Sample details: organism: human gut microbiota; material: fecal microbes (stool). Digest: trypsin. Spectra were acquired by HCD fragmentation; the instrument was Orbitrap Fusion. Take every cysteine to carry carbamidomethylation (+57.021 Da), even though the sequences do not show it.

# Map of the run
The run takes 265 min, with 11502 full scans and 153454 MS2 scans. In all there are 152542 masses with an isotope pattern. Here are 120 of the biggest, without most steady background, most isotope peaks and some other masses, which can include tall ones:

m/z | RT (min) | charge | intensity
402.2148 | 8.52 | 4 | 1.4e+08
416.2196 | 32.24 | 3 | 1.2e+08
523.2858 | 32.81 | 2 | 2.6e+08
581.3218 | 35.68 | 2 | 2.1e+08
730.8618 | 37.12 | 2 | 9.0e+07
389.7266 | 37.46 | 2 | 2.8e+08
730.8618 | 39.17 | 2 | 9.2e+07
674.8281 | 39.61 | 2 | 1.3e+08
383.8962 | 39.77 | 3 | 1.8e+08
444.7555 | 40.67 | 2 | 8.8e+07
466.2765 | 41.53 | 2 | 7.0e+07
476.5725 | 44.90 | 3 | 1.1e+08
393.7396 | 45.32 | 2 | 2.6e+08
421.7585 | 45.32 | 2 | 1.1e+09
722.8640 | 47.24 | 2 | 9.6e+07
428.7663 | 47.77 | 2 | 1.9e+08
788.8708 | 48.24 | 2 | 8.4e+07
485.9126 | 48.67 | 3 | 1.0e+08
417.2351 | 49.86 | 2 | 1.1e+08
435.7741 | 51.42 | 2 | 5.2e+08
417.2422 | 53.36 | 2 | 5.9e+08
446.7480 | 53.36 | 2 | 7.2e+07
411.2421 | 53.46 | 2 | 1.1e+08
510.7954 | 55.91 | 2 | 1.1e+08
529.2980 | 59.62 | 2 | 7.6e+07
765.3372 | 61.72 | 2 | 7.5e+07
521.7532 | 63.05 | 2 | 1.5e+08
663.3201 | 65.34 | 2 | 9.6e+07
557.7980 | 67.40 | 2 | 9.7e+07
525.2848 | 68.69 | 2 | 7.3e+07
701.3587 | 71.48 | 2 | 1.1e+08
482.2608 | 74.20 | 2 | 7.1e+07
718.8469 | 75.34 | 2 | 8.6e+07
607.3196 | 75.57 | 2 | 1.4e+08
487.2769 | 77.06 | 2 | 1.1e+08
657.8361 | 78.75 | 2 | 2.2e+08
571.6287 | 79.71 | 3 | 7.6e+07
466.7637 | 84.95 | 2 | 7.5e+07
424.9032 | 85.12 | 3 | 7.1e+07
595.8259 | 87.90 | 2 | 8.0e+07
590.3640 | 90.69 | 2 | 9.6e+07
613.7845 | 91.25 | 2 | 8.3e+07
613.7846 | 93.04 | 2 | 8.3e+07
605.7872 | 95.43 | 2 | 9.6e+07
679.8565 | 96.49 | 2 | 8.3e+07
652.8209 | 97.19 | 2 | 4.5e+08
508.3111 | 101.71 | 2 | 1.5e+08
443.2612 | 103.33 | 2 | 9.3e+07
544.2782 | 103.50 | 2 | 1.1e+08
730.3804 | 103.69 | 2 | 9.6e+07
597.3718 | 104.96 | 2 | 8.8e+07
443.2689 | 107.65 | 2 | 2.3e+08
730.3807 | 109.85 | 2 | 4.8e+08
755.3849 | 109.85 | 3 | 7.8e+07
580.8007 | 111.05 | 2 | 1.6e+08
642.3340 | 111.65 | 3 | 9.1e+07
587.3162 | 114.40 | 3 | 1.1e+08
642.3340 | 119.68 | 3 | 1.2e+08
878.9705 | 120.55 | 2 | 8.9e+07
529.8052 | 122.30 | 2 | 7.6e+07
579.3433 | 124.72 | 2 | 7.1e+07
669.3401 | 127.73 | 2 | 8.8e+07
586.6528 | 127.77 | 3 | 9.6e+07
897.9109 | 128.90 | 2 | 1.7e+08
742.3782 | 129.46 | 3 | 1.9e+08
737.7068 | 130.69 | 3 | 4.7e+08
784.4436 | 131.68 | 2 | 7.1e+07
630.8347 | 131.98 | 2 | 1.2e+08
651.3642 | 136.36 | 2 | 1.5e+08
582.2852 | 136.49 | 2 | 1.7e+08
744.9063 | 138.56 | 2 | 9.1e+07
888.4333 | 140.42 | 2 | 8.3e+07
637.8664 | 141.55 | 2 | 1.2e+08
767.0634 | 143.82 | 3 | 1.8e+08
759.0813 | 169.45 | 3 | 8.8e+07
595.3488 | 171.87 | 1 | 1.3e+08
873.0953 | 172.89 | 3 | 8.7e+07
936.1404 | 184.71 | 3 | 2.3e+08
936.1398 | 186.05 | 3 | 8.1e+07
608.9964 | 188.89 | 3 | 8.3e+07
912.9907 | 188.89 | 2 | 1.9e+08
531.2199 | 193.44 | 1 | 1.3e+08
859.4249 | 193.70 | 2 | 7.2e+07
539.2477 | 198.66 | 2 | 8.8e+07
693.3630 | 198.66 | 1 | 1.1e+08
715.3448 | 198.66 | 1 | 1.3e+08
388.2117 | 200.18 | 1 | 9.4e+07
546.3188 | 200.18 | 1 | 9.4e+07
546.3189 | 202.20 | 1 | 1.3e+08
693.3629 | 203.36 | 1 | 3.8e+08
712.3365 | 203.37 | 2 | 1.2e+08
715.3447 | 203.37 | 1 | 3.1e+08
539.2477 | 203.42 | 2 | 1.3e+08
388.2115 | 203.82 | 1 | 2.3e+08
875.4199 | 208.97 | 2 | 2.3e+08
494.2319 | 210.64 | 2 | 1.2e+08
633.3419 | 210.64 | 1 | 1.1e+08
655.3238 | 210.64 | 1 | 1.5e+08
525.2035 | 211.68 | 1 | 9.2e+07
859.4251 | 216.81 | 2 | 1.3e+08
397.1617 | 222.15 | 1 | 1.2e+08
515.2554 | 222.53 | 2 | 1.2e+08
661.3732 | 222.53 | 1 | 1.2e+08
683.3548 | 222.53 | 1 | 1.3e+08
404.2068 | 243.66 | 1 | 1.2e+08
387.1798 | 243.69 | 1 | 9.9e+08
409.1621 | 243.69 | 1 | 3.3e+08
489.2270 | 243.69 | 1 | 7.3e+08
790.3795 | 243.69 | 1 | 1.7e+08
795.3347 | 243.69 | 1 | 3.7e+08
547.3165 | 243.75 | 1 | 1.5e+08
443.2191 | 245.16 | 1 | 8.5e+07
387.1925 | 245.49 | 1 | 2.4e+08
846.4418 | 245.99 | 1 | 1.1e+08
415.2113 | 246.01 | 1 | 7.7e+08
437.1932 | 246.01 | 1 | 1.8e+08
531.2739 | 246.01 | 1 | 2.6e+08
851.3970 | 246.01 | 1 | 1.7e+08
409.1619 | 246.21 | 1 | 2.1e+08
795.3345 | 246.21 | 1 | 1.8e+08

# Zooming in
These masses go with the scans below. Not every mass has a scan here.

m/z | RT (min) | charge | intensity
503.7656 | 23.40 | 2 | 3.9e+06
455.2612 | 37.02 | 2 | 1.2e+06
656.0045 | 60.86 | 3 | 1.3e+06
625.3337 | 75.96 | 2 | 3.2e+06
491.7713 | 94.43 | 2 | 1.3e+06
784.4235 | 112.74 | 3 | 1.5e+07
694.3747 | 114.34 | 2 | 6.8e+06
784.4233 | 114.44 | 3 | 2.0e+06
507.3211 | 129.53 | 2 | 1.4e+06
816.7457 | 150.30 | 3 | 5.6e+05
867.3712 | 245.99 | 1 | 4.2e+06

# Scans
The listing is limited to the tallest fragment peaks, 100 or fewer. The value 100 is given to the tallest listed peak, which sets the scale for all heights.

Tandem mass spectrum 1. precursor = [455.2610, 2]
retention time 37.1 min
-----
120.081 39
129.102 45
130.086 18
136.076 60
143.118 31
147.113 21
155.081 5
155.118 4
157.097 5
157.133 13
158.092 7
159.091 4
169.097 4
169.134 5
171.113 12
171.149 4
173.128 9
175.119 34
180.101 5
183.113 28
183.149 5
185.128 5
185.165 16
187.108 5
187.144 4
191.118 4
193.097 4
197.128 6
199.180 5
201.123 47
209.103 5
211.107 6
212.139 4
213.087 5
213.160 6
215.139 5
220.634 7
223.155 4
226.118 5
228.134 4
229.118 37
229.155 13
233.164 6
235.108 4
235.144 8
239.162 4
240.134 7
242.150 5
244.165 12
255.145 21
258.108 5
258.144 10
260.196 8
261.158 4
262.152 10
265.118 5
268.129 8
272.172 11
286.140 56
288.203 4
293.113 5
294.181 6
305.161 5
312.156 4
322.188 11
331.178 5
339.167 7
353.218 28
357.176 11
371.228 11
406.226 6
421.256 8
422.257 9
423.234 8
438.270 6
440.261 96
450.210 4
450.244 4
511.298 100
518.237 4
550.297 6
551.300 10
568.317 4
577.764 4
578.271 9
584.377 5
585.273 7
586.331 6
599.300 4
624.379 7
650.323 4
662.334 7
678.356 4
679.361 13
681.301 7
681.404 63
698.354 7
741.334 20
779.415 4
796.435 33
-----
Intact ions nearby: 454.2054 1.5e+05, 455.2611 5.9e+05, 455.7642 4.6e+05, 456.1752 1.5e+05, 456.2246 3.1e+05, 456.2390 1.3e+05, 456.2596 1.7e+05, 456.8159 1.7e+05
Candidate sequences: {"LDGIAPAPR": "secure, 99%"}
Identified fragments: [(143.118, "int(GI-CO)"), (157.133, "int(IA-CO)"), (158.092, "y1-NH3"), (169.097, "int(AP)"), (171.113, "int(GI)"), (175.119, "y1"), (185.128, "int(IA)"), (201.123, "a2"), (211.107, "b2-H2O"), (220.634, "y4++"), (229.118, "b2"), (240.134, "int(APA)"), (242.150, "int(GIA)"), (255.145, "y2-NH3"), (258.144, "a3"), (268.129, "b3-H2O"), (272.172, "y2"), (286.140, "b3"), (353.218, "int(IAPA)"), (357.176, "int(DGIA)"), (423.234, "y4-NH3"), (440.261, "y4"), (511.298, "y5"), (624.379, "y6"), (681.404, "y7"), (796.435, "y8")]

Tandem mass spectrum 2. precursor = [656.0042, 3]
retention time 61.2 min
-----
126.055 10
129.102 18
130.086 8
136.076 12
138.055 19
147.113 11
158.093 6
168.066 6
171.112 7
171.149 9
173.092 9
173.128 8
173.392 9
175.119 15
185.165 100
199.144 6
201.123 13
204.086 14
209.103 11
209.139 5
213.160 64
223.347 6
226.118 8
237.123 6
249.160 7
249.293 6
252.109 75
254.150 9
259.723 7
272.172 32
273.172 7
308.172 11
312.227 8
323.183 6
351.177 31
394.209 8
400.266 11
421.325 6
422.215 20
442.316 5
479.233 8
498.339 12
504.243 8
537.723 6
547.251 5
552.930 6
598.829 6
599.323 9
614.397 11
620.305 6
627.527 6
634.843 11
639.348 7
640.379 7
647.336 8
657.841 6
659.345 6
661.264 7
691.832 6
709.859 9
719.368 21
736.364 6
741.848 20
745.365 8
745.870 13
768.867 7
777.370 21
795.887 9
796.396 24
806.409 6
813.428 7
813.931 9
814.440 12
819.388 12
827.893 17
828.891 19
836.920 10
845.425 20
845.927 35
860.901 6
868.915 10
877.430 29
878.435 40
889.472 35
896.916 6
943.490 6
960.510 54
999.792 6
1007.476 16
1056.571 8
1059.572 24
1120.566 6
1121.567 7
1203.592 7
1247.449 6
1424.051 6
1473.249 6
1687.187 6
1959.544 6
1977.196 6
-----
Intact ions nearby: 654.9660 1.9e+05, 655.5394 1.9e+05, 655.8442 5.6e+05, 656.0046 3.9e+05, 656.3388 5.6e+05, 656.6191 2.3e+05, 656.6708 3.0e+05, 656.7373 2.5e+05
Candidate sequences: {"IVVTATNM[+15.9949]LETM[+15.9949]TEKPR": "secure, 99%"}
Identified fragments: [(158.093, "y1-NH3"), (175.119, "y1"), (185.165, "a2"), (213.160, "b2"), (272.172, "y2"), (312.227, "b3"), (400.266, "y3"), (504.243, "y8++"), (741.848, "y12++"), (745.365, "y13-CH4SO++"), (745.870, "y13-CH4SO++ M+1"), (777.370, "y13++"), (795.887, "y14-CH4SO++"), (814.440, "y7-CH4SO"), (819.388, "y14-NH3++"), (827.893, "y14++"), (845.425, "y15-CH4SO++"), (845.927, "y15-CH4SO++ M+1"), (868.915, "y15-NH3++"), (877.430, "y15++"), (878.435, "y7"), (943.490, "y8-CH4SO"), (1007.476, "y8"), (1056.571, "y9-CH4SO"), (1120.566, "y9"), (1121.567, "y9 M+1")]

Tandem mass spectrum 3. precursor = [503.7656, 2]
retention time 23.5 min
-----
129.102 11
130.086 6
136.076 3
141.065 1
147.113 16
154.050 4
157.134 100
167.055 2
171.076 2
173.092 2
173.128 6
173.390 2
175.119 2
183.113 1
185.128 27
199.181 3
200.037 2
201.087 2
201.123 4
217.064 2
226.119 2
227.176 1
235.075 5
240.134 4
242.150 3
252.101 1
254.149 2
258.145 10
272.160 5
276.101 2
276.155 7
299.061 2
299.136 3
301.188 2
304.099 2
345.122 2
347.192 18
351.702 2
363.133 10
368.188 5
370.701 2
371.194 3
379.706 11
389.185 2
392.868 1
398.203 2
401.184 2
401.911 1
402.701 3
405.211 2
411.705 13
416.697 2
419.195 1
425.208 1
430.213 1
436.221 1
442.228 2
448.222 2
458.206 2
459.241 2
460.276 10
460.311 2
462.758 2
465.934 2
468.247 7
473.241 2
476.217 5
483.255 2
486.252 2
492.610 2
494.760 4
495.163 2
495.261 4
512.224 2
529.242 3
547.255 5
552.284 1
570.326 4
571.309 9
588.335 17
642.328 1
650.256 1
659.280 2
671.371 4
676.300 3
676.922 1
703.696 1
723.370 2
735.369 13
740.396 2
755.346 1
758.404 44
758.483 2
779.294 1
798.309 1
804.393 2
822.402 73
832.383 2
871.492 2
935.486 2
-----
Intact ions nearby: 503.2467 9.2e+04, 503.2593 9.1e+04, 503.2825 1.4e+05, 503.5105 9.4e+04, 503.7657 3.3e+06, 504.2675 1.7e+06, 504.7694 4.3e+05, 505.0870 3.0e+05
Candidate sequences: {"AISM[+15.9949]QEALK": "secure, 99%"}
Identified fragments: [(129.102, "y1-H2O"), (130.086, "y1-NH3"), (147.113, "y1"), (157.134, "a2"), (173.092, "int(EA-CO)"), (173.128, "int(IS-CO)"), (183.113, "int(IS-H2O)"), (185.128, "b2"), (201.087, "int(EA)"), (201.123, "int(IS)"), (217.064, "int(SM[+15.9949]-H2O)"), (235.075, "int(SM[+15.9949])"), (254.149, "b3-H2O"), (272.160, "b3"), (276.101, "int(M[+15.9949]Q)"), (345.122, "int(SM[+15.9949]Q-H2O)"), (363.133, "int(SM[+15.9949]Q)"), (368.188, "y6++"), (379.706, "y7-CH4SO++"), (401.184, "b4-H2O"), (402.701, "y7-H2O++"), (411.705, "y7++"), (419.195, "b4"), (442.228, "int(QEAL)"), (459.241, "y8-H2O++"), (460.276, "y4"), (468.247, "y8++"), (476.217, "int(ISM[+15.9949]Q)"), (483.255, "b5-CH4SO"), (494.760, "precursor-H2O++"), (495.261, "precursor-H2O++ M+1"), (529.242, "b5-H2O"), (547.255, "b5"), (570.326, "y5-H2O"), (571.309, "y5-NH3"), (588.335, "y5"), (671.371, "y6-CH4SO"), (676.300, "b6"), (735.369, "y6"), (758.404, "y7-CH4SO"), (804.393, "y7-H2O"), (822.402, "y7"), (871.492, "y8-CH4SO"), (935.486, "y8")]

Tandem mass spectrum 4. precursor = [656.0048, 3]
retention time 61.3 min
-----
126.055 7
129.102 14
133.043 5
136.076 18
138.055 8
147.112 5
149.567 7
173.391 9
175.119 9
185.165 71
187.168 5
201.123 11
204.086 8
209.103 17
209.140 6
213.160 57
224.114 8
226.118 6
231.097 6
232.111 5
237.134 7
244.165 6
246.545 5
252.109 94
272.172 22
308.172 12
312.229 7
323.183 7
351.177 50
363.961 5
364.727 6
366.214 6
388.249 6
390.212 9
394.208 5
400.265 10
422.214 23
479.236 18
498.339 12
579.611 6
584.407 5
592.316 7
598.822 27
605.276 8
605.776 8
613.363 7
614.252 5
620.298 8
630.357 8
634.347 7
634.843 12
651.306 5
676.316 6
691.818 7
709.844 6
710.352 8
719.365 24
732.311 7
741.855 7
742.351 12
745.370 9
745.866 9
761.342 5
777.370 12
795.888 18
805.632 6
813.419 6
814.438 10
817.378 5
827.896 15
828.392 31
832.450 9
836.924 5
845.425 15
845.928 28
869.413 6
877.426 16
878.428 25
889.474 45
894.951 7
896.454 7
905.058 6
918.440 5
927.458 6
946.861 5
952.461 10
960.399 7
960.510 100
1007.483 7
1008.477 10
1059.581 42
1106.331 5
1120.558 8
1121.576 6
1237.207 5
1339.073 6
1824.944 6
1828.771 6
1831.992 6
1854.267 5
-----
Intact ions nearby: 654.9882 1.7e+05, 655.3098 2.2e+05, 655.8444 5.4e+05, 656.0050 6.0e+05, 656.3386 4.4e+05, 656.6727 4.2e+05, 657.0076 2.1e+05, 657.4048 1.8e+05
The same precursor as scan 2 and at about the same time. The peaks in common include that scan's y3, y7, y8, y9, y12++, y13++, y14++ and y15++.
Candidate sequences: {"IVVTATNM[+15.9949]LETM[+15.9949]TEKPR": "secure, 99%"}
Identified fragments: [(175.119, "y1"), (185.165, "a2"), (213.160, "b2"), (272.172, "y2"), (312.229, "b3"), (400.265, "y3"), (630.357, "y5"), (741.855, "y12++"), (742.351, "y12++ M+1"), (745.370, "y13-CH4SO++"), (745.866, "y13-CH4SO++ M+1"), (777.370, "y13++"), (795.888, "y14-CH4SO++"), (814.438, "y7-CH4SO"), (827.896, "y14++"), (828.392, "y14++ M+1"), (845.425, "y15-CH4SO++"), (845.928, "y15-CH4SO++ M+1"), (877.426, "y15++"), (878.428, "y7"), (896.454, "b16++"), (918.440, "y16-NH3++"), (1007.483, "y8"), (1120.558, "y9")]

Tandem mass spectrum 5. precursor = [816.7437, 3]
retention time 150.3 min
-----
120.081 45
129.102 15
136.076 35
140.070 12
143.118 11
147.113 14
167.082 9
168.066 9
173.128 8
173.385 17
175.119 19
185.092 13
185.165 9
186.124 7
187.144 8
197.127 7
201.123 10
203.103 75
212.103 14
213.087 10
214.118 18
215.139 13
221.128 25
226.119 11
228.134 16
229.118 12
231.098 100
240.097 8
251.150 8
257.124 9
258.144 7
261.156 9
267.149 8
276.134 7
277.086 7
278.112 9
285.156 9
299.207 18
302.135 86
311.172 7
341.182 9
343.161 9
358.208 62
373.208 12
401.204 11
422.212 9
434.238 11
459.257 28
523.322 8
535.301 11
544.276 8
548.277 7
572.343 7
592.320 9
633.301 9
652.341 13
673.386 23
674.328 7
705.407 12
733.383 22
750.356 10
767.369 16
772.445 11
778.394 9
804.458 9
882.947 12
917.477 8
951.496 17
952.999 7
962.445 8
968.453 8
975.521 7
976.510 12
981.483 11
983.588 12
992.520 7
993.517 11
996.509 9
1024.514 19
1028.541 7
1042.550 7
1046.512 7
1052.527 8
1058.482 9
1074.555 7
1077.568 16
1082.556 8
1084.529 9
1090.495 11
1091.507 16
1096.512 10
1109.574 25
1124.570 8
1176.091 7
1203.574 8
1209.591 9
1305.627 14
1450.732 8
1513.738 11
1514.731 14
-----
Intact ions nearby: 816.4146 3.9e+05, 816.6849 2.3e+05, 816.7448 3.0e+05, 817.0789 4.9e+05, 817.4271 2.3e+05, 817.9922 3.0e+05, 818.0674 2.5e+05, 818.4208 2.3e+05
Candidate sequences: {"TEAVGQVHIFFQDGM[+15.9949]VTLTPNK": "secure, 99%"}
Identified fragments: [(120.081, "immonium F"), (129.102, "y1-H2O"), (147.113, "y1"), (173.128, "int(VT-CO)"), (187.144, "int(TL-CO)"), (197.127, "int(TL-H2O)"), (201.123, "int(VT)"), (203.103, "a2"), (212.103, "int(PN)"), (213.087, "b2-H2O"), (215.139, "int(TL)"), (221.128, "y4-H2O++"), (228.134, "int(QV)"), (231.098, "b2"), (251.150, "int(HI)"), (261.156, "y2"), (276.134, "int(FQ)"), (285.156, "int(VGQ)"), (302.135, "b3"), (341.182, "y3-NH3"), (358.208, "y3"), (373.208, "a4"), (401.204, "b4"), (422.212, "int(GQVH)"), (459.257, "y4"), (572.343, "y5"), (673.386, "y6"), (772.445, "y7"), (917.477, "b9-H2O"), (976.510, "y9"), (992.520, "y18-CH4SO++"), (1024.514, "y18++"), (1077.568, "y20-CH4SO++"), (1082.556, "b10"), (1109.574, "y20++"), (1513.738, "y13"), (1514.731, "y13 M+1")]

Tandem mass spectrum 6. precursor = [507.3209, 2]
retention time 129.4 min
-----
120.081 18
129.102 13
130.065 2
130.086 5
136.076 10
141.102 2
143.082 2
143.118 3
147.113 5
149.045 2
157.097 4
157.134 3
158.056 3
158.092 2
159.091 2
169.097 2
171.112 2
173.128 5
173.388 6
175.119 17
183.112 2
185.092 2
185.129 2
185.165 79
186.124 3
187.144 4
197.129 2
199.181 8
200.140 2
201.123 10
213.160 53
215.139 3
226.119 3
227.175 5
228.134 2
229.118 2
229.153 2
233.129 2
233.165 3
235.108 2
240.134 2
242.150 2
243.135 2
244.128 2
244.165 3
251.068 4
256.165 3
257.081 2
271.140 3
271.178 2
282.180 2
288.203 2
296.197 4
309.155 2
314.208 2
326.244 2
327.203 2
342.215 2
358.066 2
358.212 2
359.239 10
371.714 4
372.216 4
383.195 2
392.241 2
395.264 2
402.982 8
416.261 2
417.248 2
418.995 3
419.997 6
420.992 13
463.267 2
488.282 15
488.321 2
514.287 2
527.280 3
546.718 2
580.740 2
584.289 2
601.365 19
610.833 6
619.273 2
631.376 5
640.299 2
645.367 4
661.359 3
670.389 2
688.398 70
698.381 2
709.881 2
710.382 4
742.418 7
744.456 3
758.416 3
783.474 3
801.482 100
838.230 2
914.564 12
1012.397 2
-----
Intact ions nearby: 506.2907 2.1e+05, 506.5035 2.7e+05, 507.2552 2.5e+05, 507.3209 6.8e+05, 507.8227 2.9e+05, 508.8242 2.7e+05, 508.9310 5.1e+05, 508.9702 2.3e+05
Candidate sequences: {"VLLSLEALR": "secure, 99%"}
Identified fragments: [(157.134, "int(AL-CO)"), (158.092, "y1-NH3"), (173.128, "int(LS-CO)"), (175.119, "y1"), (183.112, "int(LS-H2O)"), (185.129, "int(AL)"), (185.165, "a2"), (199.181, "int(LL-CO)"), (201.123, "int(LS)"), (213.160, "b2"), (215.139, "int(LE-CO)"), (227.175, "int(LL)"), (243.135, "int(LE)"), (271.178, "y2-NH3"), (288.203, "y2"), (296.197, "int(LLS-H2O)"), (314.208, "int(LLS)"), (326.244, "b3"), (342.215, "y3-NH3"), (359.239, "y3"), (392.241, "y7-H2O++"), (395.264, "b4-H2O"), (488.282, "y4"), (601.365, "y5"), (670.389, "y6-H2O"), (688.398, "y6"), (783.474, "y7-H2O"), (801.482, "y7"), (914.564, "y8")]

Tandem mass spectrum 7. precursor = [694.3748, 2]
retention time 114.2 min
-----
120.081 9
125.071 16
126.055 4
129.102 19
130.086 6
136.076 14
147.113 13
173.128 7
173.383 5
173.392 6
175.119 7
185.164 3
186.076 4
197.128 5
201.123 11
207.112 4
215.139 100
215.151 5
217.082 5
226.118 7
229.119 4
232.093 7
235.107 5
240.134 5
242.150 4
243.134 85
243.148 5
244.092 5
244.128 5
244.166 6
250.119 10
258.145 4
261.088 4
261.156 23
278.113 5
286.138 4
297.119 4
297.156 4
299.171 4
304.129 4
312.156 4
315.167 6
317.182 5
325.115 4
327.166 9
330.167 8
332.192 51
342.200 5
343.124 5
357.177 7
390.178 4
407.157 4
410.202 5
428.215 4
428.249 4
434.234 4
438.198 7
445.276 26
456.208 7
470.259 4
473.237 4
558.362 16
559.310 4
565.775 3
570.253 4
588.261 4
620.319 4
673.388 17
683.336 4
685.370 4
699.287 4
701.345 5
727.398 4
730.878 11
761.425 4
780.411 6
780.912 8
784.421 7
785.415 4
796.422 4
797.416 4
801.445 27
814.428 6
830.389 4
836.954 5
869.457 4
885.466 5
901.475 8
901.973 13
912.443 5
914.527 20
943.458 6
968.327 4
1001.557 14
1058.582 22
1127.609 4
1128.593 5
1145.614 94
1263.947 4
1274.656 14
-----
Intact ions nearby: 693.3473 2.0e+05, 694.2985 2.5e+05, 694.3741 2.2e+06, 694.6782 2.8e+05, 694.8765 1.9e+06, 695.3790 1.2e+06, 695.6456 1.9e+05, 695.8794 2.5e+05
Candidate sequences: {"IESGSLQDLIANK": "secure, 99%"}
Identified fragments: [(129.102, "y1-H2O"), (130.086, "y1-NH3"), (147.113, "y1"), (173.128, "int(SL-CO)"), (201.123, "int(SL)"), (215.139, "a2"), (217.082, "int(ES)"), (229.119, "int(DL)"), (232.093, "int(SGS)"), (240.134, "int(GSL-H2O)"), (242.150, "int(LQ)"), (243.134, "b2"), (244.092, "int(QD)"), (244.128, "y2-NH3"), (258.145, "int(GSL)"), (261.156, "y2"), (299.171, "int(IAN)"), (312.156, "b3-H2O"), (315.167, "y3-NH3"), (330.167, "b3"), (332.192, "y3"), (342.200, "int(DLI)"), (357.177, "int(LQD)"), (428.249, "y4-NH3"), (445.276, "y4"), (456.208, "b5-H2O"), (470.259, "int(LQDL)"), (558.362, "y5"), (673.388, "y6"), (685.370, "precursor-H2O++"), (784.421, "y7-NH3"), (801.445, "y7"), (830.389, "b8"), (914.527, "y8"), (1001.557, "y9"), (1058.582, "y10"), (1128.593, "y11-NH3"), (1145.614, "y11"), (1274.656, "y12")]

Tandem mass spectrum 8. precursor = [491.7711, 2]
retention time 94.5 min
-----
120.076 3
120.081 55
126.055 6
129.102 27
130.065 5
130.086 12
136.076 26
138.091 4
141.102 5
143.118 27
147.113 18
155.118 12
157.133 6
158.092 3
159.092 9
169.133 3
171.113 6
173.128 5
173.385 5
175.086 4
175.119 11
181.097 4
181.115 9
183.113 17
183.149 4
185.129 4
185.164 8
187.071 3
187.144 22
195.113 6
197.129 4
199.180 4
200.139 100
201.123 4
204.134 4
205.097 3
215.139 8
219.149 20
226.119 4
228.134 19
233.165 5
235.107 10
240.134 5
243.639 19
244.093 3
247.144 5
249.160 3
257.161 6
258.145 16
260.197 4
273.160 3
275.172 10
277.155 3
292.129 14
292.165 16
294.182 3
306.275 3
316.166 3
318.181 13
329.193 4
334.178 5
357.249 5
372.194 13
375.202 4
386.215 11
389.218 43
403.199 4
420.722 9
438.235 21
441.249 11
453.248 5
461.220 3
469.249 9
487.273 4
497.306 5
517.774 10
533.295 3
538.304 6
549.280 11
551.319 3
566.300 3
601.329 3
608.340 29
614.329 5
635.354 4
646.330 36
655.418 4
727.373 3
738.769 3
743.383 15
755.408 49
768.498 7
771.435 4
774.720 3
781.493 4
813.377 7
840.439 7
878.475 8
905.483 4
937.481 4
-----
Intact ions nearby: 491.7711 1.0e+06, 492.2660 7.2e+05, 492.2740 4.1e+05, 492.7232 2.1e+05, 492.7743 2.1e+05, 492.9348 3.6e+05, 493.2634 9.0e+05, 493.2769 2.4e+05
Candidate sequences: {"NLFGIYQK": "secure, 99%"}
Identified fragments: [(120.081, "immonium F"), (129.102, "y1-H2O"), (130.086, "y1-NH3"), (136.076, "immonium Y"), (147.113, "y1"), (200.139, "a2"), (228.134, "b2"), (257.161, "y2-H2O"), (258.145, "y2-NH3"), (275.172, "y2"), (318.181, "int(LFG)"), (334.178, "int(GIY)"), (375.202, "b3"), (438.235, "y3"), (551.319, "y4"), (608.340, "y5"), (755.408, "y6")]

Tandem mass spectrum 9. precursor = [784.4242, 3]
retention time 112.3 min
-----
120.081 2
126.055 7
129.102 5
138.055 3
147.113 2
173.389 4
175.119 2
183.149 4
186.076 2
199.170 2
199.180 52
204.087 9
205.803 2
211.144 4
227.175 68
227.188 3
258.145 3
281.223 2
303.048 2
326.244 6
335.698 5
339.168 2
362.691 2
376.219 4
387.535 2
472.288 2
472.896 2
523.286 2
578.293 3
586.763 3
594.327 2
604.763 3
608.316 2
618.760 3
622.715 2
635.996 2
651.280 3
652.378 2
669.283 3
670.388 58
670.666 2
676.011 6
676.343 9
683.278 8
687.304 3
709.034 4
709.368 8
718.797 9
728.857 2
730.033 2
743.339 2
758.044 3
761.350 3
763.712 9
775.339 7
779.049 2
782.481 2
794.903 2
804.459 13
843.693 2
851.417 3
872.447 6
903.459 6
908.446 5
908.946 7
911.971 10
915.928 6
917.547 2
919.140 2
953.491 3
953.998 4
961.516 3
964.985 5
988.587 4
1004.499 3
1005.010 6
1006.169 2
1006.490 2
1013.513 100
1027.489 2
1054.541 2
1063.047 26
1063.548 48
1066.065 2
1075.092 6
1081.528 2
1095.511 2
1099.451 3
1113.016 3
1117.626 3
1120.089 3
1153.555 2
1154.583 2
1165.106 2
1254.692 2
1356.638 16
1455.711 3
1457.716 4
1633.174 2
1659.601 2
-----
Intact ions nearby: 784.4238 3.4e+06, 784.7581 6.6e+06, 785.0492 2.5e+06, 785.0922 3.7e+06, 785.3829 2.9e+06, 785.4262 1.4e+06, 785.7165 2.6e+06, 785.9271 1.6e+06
Candidate sequences: {"IIVPLNN[+203.0794]RENISDPTSPLR": "uncertain, 40%", "IIVPLNNREN[+203.0794]ISDPTSPLR": "uncertain, 40%", "IIVPLN[+203.0794]NRENISDPTSPLR": "outside chance, 10%", "something else": "outside chance, 10%"}
Identified fragments for the first candidate: [(175.119, "y1"), (183.149, "int(PL-CO)"), (199.180, "a2"), (211.144, "int(PL)"), (227.175, "b2"), (326.244, "b3"), (335.698, "y6++"), (472.288, "y4"), (652.378, "y6-H2O"), (670.388, "y6"), (676.011, "y16+++"), (676.343, "y16+++ M+1"), (709.034, "y17+++"), (709.368, "y17+++ M+1"), (851.417, "y13++"), (872.447, "y8"), (908.446, "y14++"), (908.946, "y14++ M+1"), (964.985, "y15++"), (1004.499, "y16-H2O++"), (1013.513, "y16++"), (1054.541, "y17-NH3++"), (1063.047, "y17++"), (1063.548, "y17++ M+1")]

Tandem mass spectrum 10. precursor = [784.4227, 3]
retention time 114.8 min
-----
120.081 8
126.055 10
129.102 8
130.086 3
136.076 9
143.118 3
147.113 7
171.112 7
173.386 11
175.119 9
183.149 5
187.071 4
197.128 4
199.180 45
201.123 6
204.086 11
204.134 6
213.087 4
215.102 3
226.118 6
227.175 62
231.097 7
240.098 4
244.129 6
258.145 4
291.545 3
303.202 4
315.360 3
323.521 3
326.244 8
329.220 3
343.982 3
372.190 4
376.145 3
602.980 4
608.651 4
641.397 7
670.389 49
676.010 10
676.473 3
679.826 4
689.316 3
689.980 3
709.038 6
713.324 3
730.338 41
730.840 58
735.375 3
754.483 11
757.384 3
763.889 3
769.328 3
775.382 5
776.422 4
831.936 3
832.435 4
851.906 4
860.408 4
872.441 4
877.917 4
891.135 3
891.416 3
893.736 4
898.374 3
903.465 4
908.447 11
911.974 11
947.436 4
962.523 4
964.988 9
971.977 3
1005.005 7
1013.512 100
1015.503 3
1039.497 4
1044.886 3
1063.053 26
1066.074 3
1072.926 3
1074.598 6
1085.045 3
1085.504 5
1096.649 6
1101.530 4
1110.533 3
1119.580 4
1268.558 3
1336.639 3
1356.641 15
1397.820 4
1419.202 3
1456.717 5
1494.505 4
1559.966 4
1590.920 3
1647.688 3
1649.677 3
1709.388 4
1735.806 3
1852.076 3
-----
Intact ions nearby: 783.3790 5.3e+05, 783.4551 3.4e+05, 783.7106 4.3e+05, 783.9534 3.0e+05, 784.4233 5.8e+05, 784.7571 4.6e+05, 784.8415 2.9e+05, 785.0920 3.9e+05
Candidate sequences: {"IIVPLN[+203.0794]NRENISDPTSPLR": "outside chance, 15%", "IIVPLNN[+203.0794]RENISDPTSPLR": "outside chance, 10%", "IIVPLNNREN[+203.0794]ISDPTSPLR": "outside chance, 10%", "something else": "favoured, 65%"}
Identified fragments for the first candidate: [(175.119, "y1"), (197.128, "int(VP)"), (199.180, "a2"), (201.123, "int(IS)"), (213.087, "int(DP)"), (227.175, "b2"), (326.244, "b3"), (670.389, "y6"), (676.010, "y16+++"), (709.038, "y17+++"), (832.435, "b13-H2O++"), (872.441, "y8"), (908.447, "y14++"), (964.988, "y15++"), (1005.005, "y16-NH3++"), (1013.512, "y16++"), (1063.053, "y17++"), (1119.580, "y18++")]

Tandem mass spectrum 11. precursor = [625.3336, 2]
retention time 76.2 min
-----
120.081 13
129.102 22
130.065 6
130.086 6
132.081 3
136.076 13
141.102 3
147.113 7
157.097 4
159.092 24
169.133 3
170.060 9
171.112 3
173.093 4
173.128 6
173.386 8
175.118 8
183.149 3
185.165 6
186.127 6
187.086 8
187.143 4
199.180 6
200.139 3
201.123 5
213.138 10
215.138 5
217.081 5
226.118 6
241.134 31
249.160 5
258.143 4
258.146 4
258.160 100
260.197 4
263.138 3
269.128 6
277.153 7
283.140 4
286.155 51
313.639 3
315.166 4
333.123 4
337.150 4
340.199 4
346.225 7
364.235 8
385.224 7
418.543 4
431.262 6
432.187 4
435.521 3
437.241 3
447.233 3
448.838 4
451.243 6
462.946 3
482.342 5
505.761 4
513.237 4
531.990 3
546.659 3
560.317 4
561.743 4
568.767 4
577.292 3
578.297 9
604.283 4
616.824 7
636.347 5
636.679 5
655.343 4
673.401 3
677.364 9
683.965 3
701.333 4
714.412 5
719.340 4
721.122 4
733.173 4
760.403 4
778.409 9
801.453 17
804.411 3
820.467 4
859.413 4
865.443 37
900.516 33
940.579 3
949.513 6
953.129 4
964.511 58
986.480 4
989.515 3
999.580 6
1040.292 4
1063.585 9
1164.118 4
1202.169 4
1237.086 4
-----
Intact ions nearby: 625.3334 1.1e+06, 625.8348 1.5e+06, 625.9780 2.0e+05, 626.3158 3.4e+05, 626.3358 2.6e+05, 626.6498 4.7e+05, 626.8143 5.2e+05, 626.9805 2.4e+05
Candidate sequences: {"WVVSTVM[+15.9949]GQVK": "secure, 99%"}
Identified fragments: [(129.102, "y1-H2O"), (130.086, "y1-NH3"), (147.113, "y1"), (159.092, "immonium W"), (173.128, "int(TV-CO)"), (201.123, "int(TV)"), (258.160, "a2"), (286.155, "b2"), (333.123, "int(M[+15.9949]GQ)"), (385.224, "b3"), (431.262, "y4"), (432.187, "int(VM[+15.9949]GQ)"), (578.297, "y5"), (616.824, "precursor-NH3++"), (677.364, "y6"), (714.412, "y7-CH4SO"), (760.403, "y7-H2O"), (778.409, "y7"), (865.443, "y8"), (900.516, "y9-CH4SO"), (964.511, "y9"), (986.480, "b9-H2O"), (999.580, "y10-CH4SO"), (1063.585, "y10")]

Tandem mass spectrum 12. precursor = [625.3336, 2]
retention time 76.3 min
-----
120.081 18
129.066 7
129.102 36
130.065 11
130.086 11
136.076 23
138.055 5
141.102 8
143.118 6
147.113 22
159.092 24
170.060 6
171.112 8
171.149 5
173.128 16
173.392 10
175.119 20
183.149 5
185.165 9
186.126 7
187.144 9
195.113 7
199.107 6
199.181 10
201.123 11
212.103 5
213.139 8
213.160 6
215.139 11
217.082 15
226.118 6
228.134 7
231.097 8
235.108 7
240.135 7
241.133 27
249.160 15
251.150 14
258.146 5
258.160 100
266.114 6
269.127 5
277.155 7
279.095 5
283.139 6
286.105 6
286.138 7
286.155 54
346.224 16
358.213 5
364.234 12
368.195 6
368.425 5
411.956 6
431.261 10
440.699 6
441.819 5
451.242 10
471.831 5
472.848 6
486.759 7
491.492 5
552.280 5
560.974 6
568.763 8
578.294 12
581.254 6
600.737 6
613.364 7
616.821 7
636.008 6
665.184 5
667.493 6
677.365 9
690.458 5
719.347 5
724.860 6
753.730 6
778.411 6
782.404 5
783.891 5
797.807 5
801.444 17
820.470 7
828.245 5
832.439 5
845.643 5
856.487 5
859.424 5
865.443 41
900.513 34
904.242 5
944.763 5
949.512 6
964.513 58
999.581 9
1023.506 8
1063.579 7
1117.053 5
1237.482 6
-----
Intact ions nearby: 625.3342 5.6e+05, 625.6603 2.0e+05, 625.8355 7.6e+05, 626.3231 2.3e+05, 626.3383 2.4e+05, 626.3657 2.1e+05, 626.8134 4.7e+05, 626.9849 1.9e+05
Same precursor as scan 11 and at about the same time. The peaks in common include that scan's y1, y4, y5, y6, y7, y8, y9 and y10.
Candidate sequences: {"WVVSTVM[+15.9949]GQVK": "secure, 99%"}
Identified fragments: [(129.102, "y1-H2O"), (130.086, "y1-NH3"), (147.113, "y1"), (159.092, "immonium W"), (258.160, "a2"), (286.155, "b2"), (431.261, "y4"), (578.294, "y5"), (613.364, "y6-CH4SO"), (616.821, "precursor-NH3++"), (677.365, "y6"), (778.411, "y7"), (801.444, "y8-CH4SO"), (865.443, "y8"), (900.513, "y9-CH4SO"), (964.513, "y9"), (999.581, "y10-CH4SO"), (1063.579, "y10")]

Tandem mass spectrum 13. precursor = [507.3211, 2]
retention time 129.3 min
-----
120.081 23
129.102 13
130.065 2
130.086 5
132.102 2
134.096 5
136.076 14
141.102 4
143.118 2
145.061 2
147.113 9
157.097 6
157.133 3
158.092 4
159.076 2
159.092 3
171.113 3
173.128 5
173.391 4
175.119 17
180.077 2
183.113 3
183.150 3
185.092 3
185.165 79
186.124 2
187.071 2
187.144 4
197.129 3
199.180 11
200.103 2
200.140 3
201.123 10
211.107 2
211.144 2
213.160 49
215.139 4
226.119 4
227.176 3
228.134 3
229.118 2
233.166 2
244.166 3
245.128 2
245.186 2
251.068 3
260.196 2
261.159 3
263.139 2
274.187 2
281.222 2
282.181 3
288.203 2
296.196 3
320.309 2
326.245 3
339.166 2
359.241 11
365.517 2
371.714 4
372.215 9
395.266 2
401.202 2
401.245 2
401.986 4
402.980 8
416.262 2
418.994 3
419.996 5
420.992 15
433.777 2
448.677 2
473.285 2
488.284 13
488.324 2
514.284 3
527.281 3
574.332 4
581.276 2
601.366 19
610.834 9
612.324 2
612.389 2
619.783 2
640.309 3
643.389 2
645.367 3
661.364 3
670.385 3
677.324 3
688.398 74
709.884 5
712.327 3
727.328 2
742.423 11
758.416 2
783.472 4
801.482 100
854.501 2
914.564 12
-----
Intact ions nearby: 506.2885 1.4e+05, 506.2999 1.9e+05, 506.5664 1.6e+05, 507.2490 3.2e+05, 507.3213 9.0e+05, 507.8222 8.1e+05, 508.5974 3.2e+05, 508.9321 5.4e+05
The same precursor as scan 6 and at about the same time. Recurring here: scan 6's y1, y2, y3, y4, y5, y6, y7 and y8.
Candidate sequences: {"VLLSLEALR": "secure, 99%"}
Identified fragments: [(158.092, "y1-NH3"), (173.128, "int(LS-CO)"), (175.119, "y1"), (183.113, "int(LS-H2O)"), (185.165, "a2"), (199.180, "int(LL-CO)"), (201.123, "int(LS)"), (213.160, "b2"), (227.176, "int(LL)"), (288.203, "y2"), (326.245, "b3"), (359.241, "y3"), (395.266, "b4-H2O"), (401.202, "int(SLEA)"), (401.245, "y7++"), (488.284, "y4"), (601.366, "y5"), (670.385, "y6-H2O"), (688.398, "y6"), (783.472, "y7-H2O"), (801.482, "y7"), (914.564, "y8")]

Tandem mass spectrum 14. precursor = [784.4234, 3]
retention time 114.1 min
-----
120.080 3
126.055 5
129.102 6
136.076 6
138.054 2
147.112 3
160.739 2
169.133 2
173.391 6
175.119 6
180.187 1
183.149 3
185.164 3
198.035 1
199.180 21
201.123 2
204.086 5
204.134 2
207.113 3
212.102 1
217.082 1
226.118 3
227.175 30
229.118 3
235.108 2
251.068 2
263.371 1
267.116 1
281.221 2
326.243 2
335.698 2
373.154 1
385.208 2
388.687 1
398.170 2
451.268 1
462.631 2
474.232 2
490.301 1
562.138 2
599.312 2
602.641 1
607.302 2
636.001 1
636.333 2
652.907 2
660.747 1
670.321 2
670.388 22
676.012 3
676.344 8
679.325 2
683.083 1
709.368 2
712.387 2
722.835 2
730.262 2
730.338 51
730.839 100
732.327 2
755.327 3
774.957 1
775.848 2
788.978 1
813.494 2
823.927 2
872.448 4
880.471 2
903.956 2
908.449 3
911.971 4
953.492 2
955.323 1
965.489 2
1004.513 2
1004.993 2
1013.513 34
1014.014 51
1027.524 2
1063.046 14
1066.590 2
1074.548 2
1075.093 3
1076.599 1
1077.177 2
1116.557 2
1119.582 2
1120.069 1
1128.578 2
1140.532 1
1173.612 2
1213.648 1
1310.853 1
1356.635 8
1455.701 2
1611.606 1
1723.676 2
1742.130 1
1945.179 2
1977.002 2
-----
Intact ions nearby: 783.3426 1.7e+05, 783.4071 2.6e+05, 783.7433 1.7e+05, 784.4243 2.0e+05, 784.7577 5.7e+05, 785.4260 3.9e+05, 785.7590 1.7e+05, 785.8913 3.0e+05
Candidate sequences: {"IIVPLN[+203.0794]NRENISDPTSPLR": "outside chance, 15%", "IIVPLNN[+203.0794]RENISDPTSPLR": "outside chance, 10%", "IIVPLNNREN[+203.0794]ISDPTSPLR": "outside chance, 10%", "something else": "favoured, 65%"}
Identified fragments for the first candidate: [(175.119, "y1"), (199.180, "a2"), (227.175, "b2"), (326.243, "b3"), (335.698, "y6++"), (670.388, "y6"), (676.012, "y16+++"), (872.448, "y8"), (908.449, "y14++"), (1004.513, "y16-H2O++"), (1004.993, "y16-NH3++"), (1013.513, "y16++"), (1014.014, "y16++ M+1"), (1063.046, "y17++"), (1119.582, "y18++")]

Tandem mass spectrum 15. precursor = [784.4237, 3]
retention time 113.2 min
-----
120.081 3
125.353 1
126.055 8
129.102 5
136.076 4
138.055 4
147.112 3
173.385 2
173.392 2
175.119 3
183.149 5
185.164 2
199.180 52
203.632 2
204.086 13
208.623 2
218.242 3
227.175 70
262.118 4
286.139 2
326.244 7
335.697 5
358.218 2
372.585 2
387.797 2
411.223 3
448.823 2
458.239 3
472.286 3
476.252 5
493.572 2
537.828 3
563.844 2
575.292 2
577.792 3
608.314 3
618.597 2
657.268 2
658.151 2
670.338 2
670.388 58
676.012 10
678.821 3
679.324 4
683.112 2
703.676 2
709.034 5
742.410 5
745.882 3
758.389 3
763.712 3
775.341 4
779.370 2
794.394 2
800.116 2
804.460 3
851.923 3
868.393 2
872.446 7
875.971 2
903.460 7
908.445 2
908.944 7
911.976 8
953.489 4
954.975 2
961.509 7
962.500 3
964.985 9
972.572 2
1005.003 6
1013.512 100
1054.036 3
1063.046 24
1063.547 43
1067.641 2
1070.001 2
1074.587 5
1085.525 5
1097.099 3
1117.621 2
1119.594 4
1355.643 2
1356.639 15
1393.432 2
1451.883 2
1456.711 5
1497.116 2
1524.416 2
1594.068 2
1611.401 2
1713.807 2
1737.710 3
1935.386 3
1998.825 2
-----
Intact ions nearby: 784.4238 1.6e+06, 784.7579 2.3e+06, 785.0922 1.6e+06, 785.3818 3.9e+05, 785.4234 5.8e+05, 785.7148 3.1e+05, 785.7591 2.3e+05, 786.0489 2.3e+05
Candidate sequences: {"IIVPLNNREN[+203.0794]ISDPTSPLR": "uncertain, 55%", "IIVPLN[+203.0794]NRENISDPTSPLR": "outside chance, 15%", "IIVPLNN[+203.0794]RENISDPTSPLR": "outside chance, 15%", "something else": "outside chance, 15%"}
Identified fragments for the first candidate: [(175.119, "y1"), (199.180, "a2"), (227.175, "b2"), (286.139, "int(PTS)"), (326.244, "b3"), (335.697, "y6++"), (472.286, "y4"), (670.388, "y6"), (676.012, "y16+++"), (709.034, "y17+++"), (794.394, "y12++"), (872.446, "y8"), (908.445, "y14++"), (964.985, "y15++"), (1005.003, "y16-NH3++"), (1013.512, "y16++"), (1054.036, "y17-H2O++"), (1063.046, "y17++"), (1063.547, "y17++ M+1"), (1119.594, "y18++")]

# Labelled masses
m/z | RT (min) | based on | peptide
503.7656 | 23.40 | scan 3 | AISM[+15.9949]QEALK
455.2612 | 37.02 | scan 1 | LDGIAPAPR
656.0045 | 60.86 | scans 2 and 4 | IVVTATNM[+15.9949]LETM[+15.9949]TEKPR
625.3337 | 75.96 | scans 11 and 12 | WVVSTVM[+15.9949]GQVK
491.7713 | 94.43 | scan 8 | NLFGIYQK
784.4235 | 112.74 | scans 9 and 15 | IIVPLNNREN[+203.0794]ISDPTSPLR (site uncertain)
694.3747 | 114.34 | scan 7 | IESGSLQDLIANK
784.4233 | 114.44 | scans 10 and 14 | IIVPLN[+203.0794]NRENISDPTSPLR (only a guess)
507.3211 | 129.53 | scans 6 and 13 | VLLSLEALR
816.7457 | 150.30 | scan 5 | TEAVGQVHIFFQDGM[+15.9949]VTLTPNK
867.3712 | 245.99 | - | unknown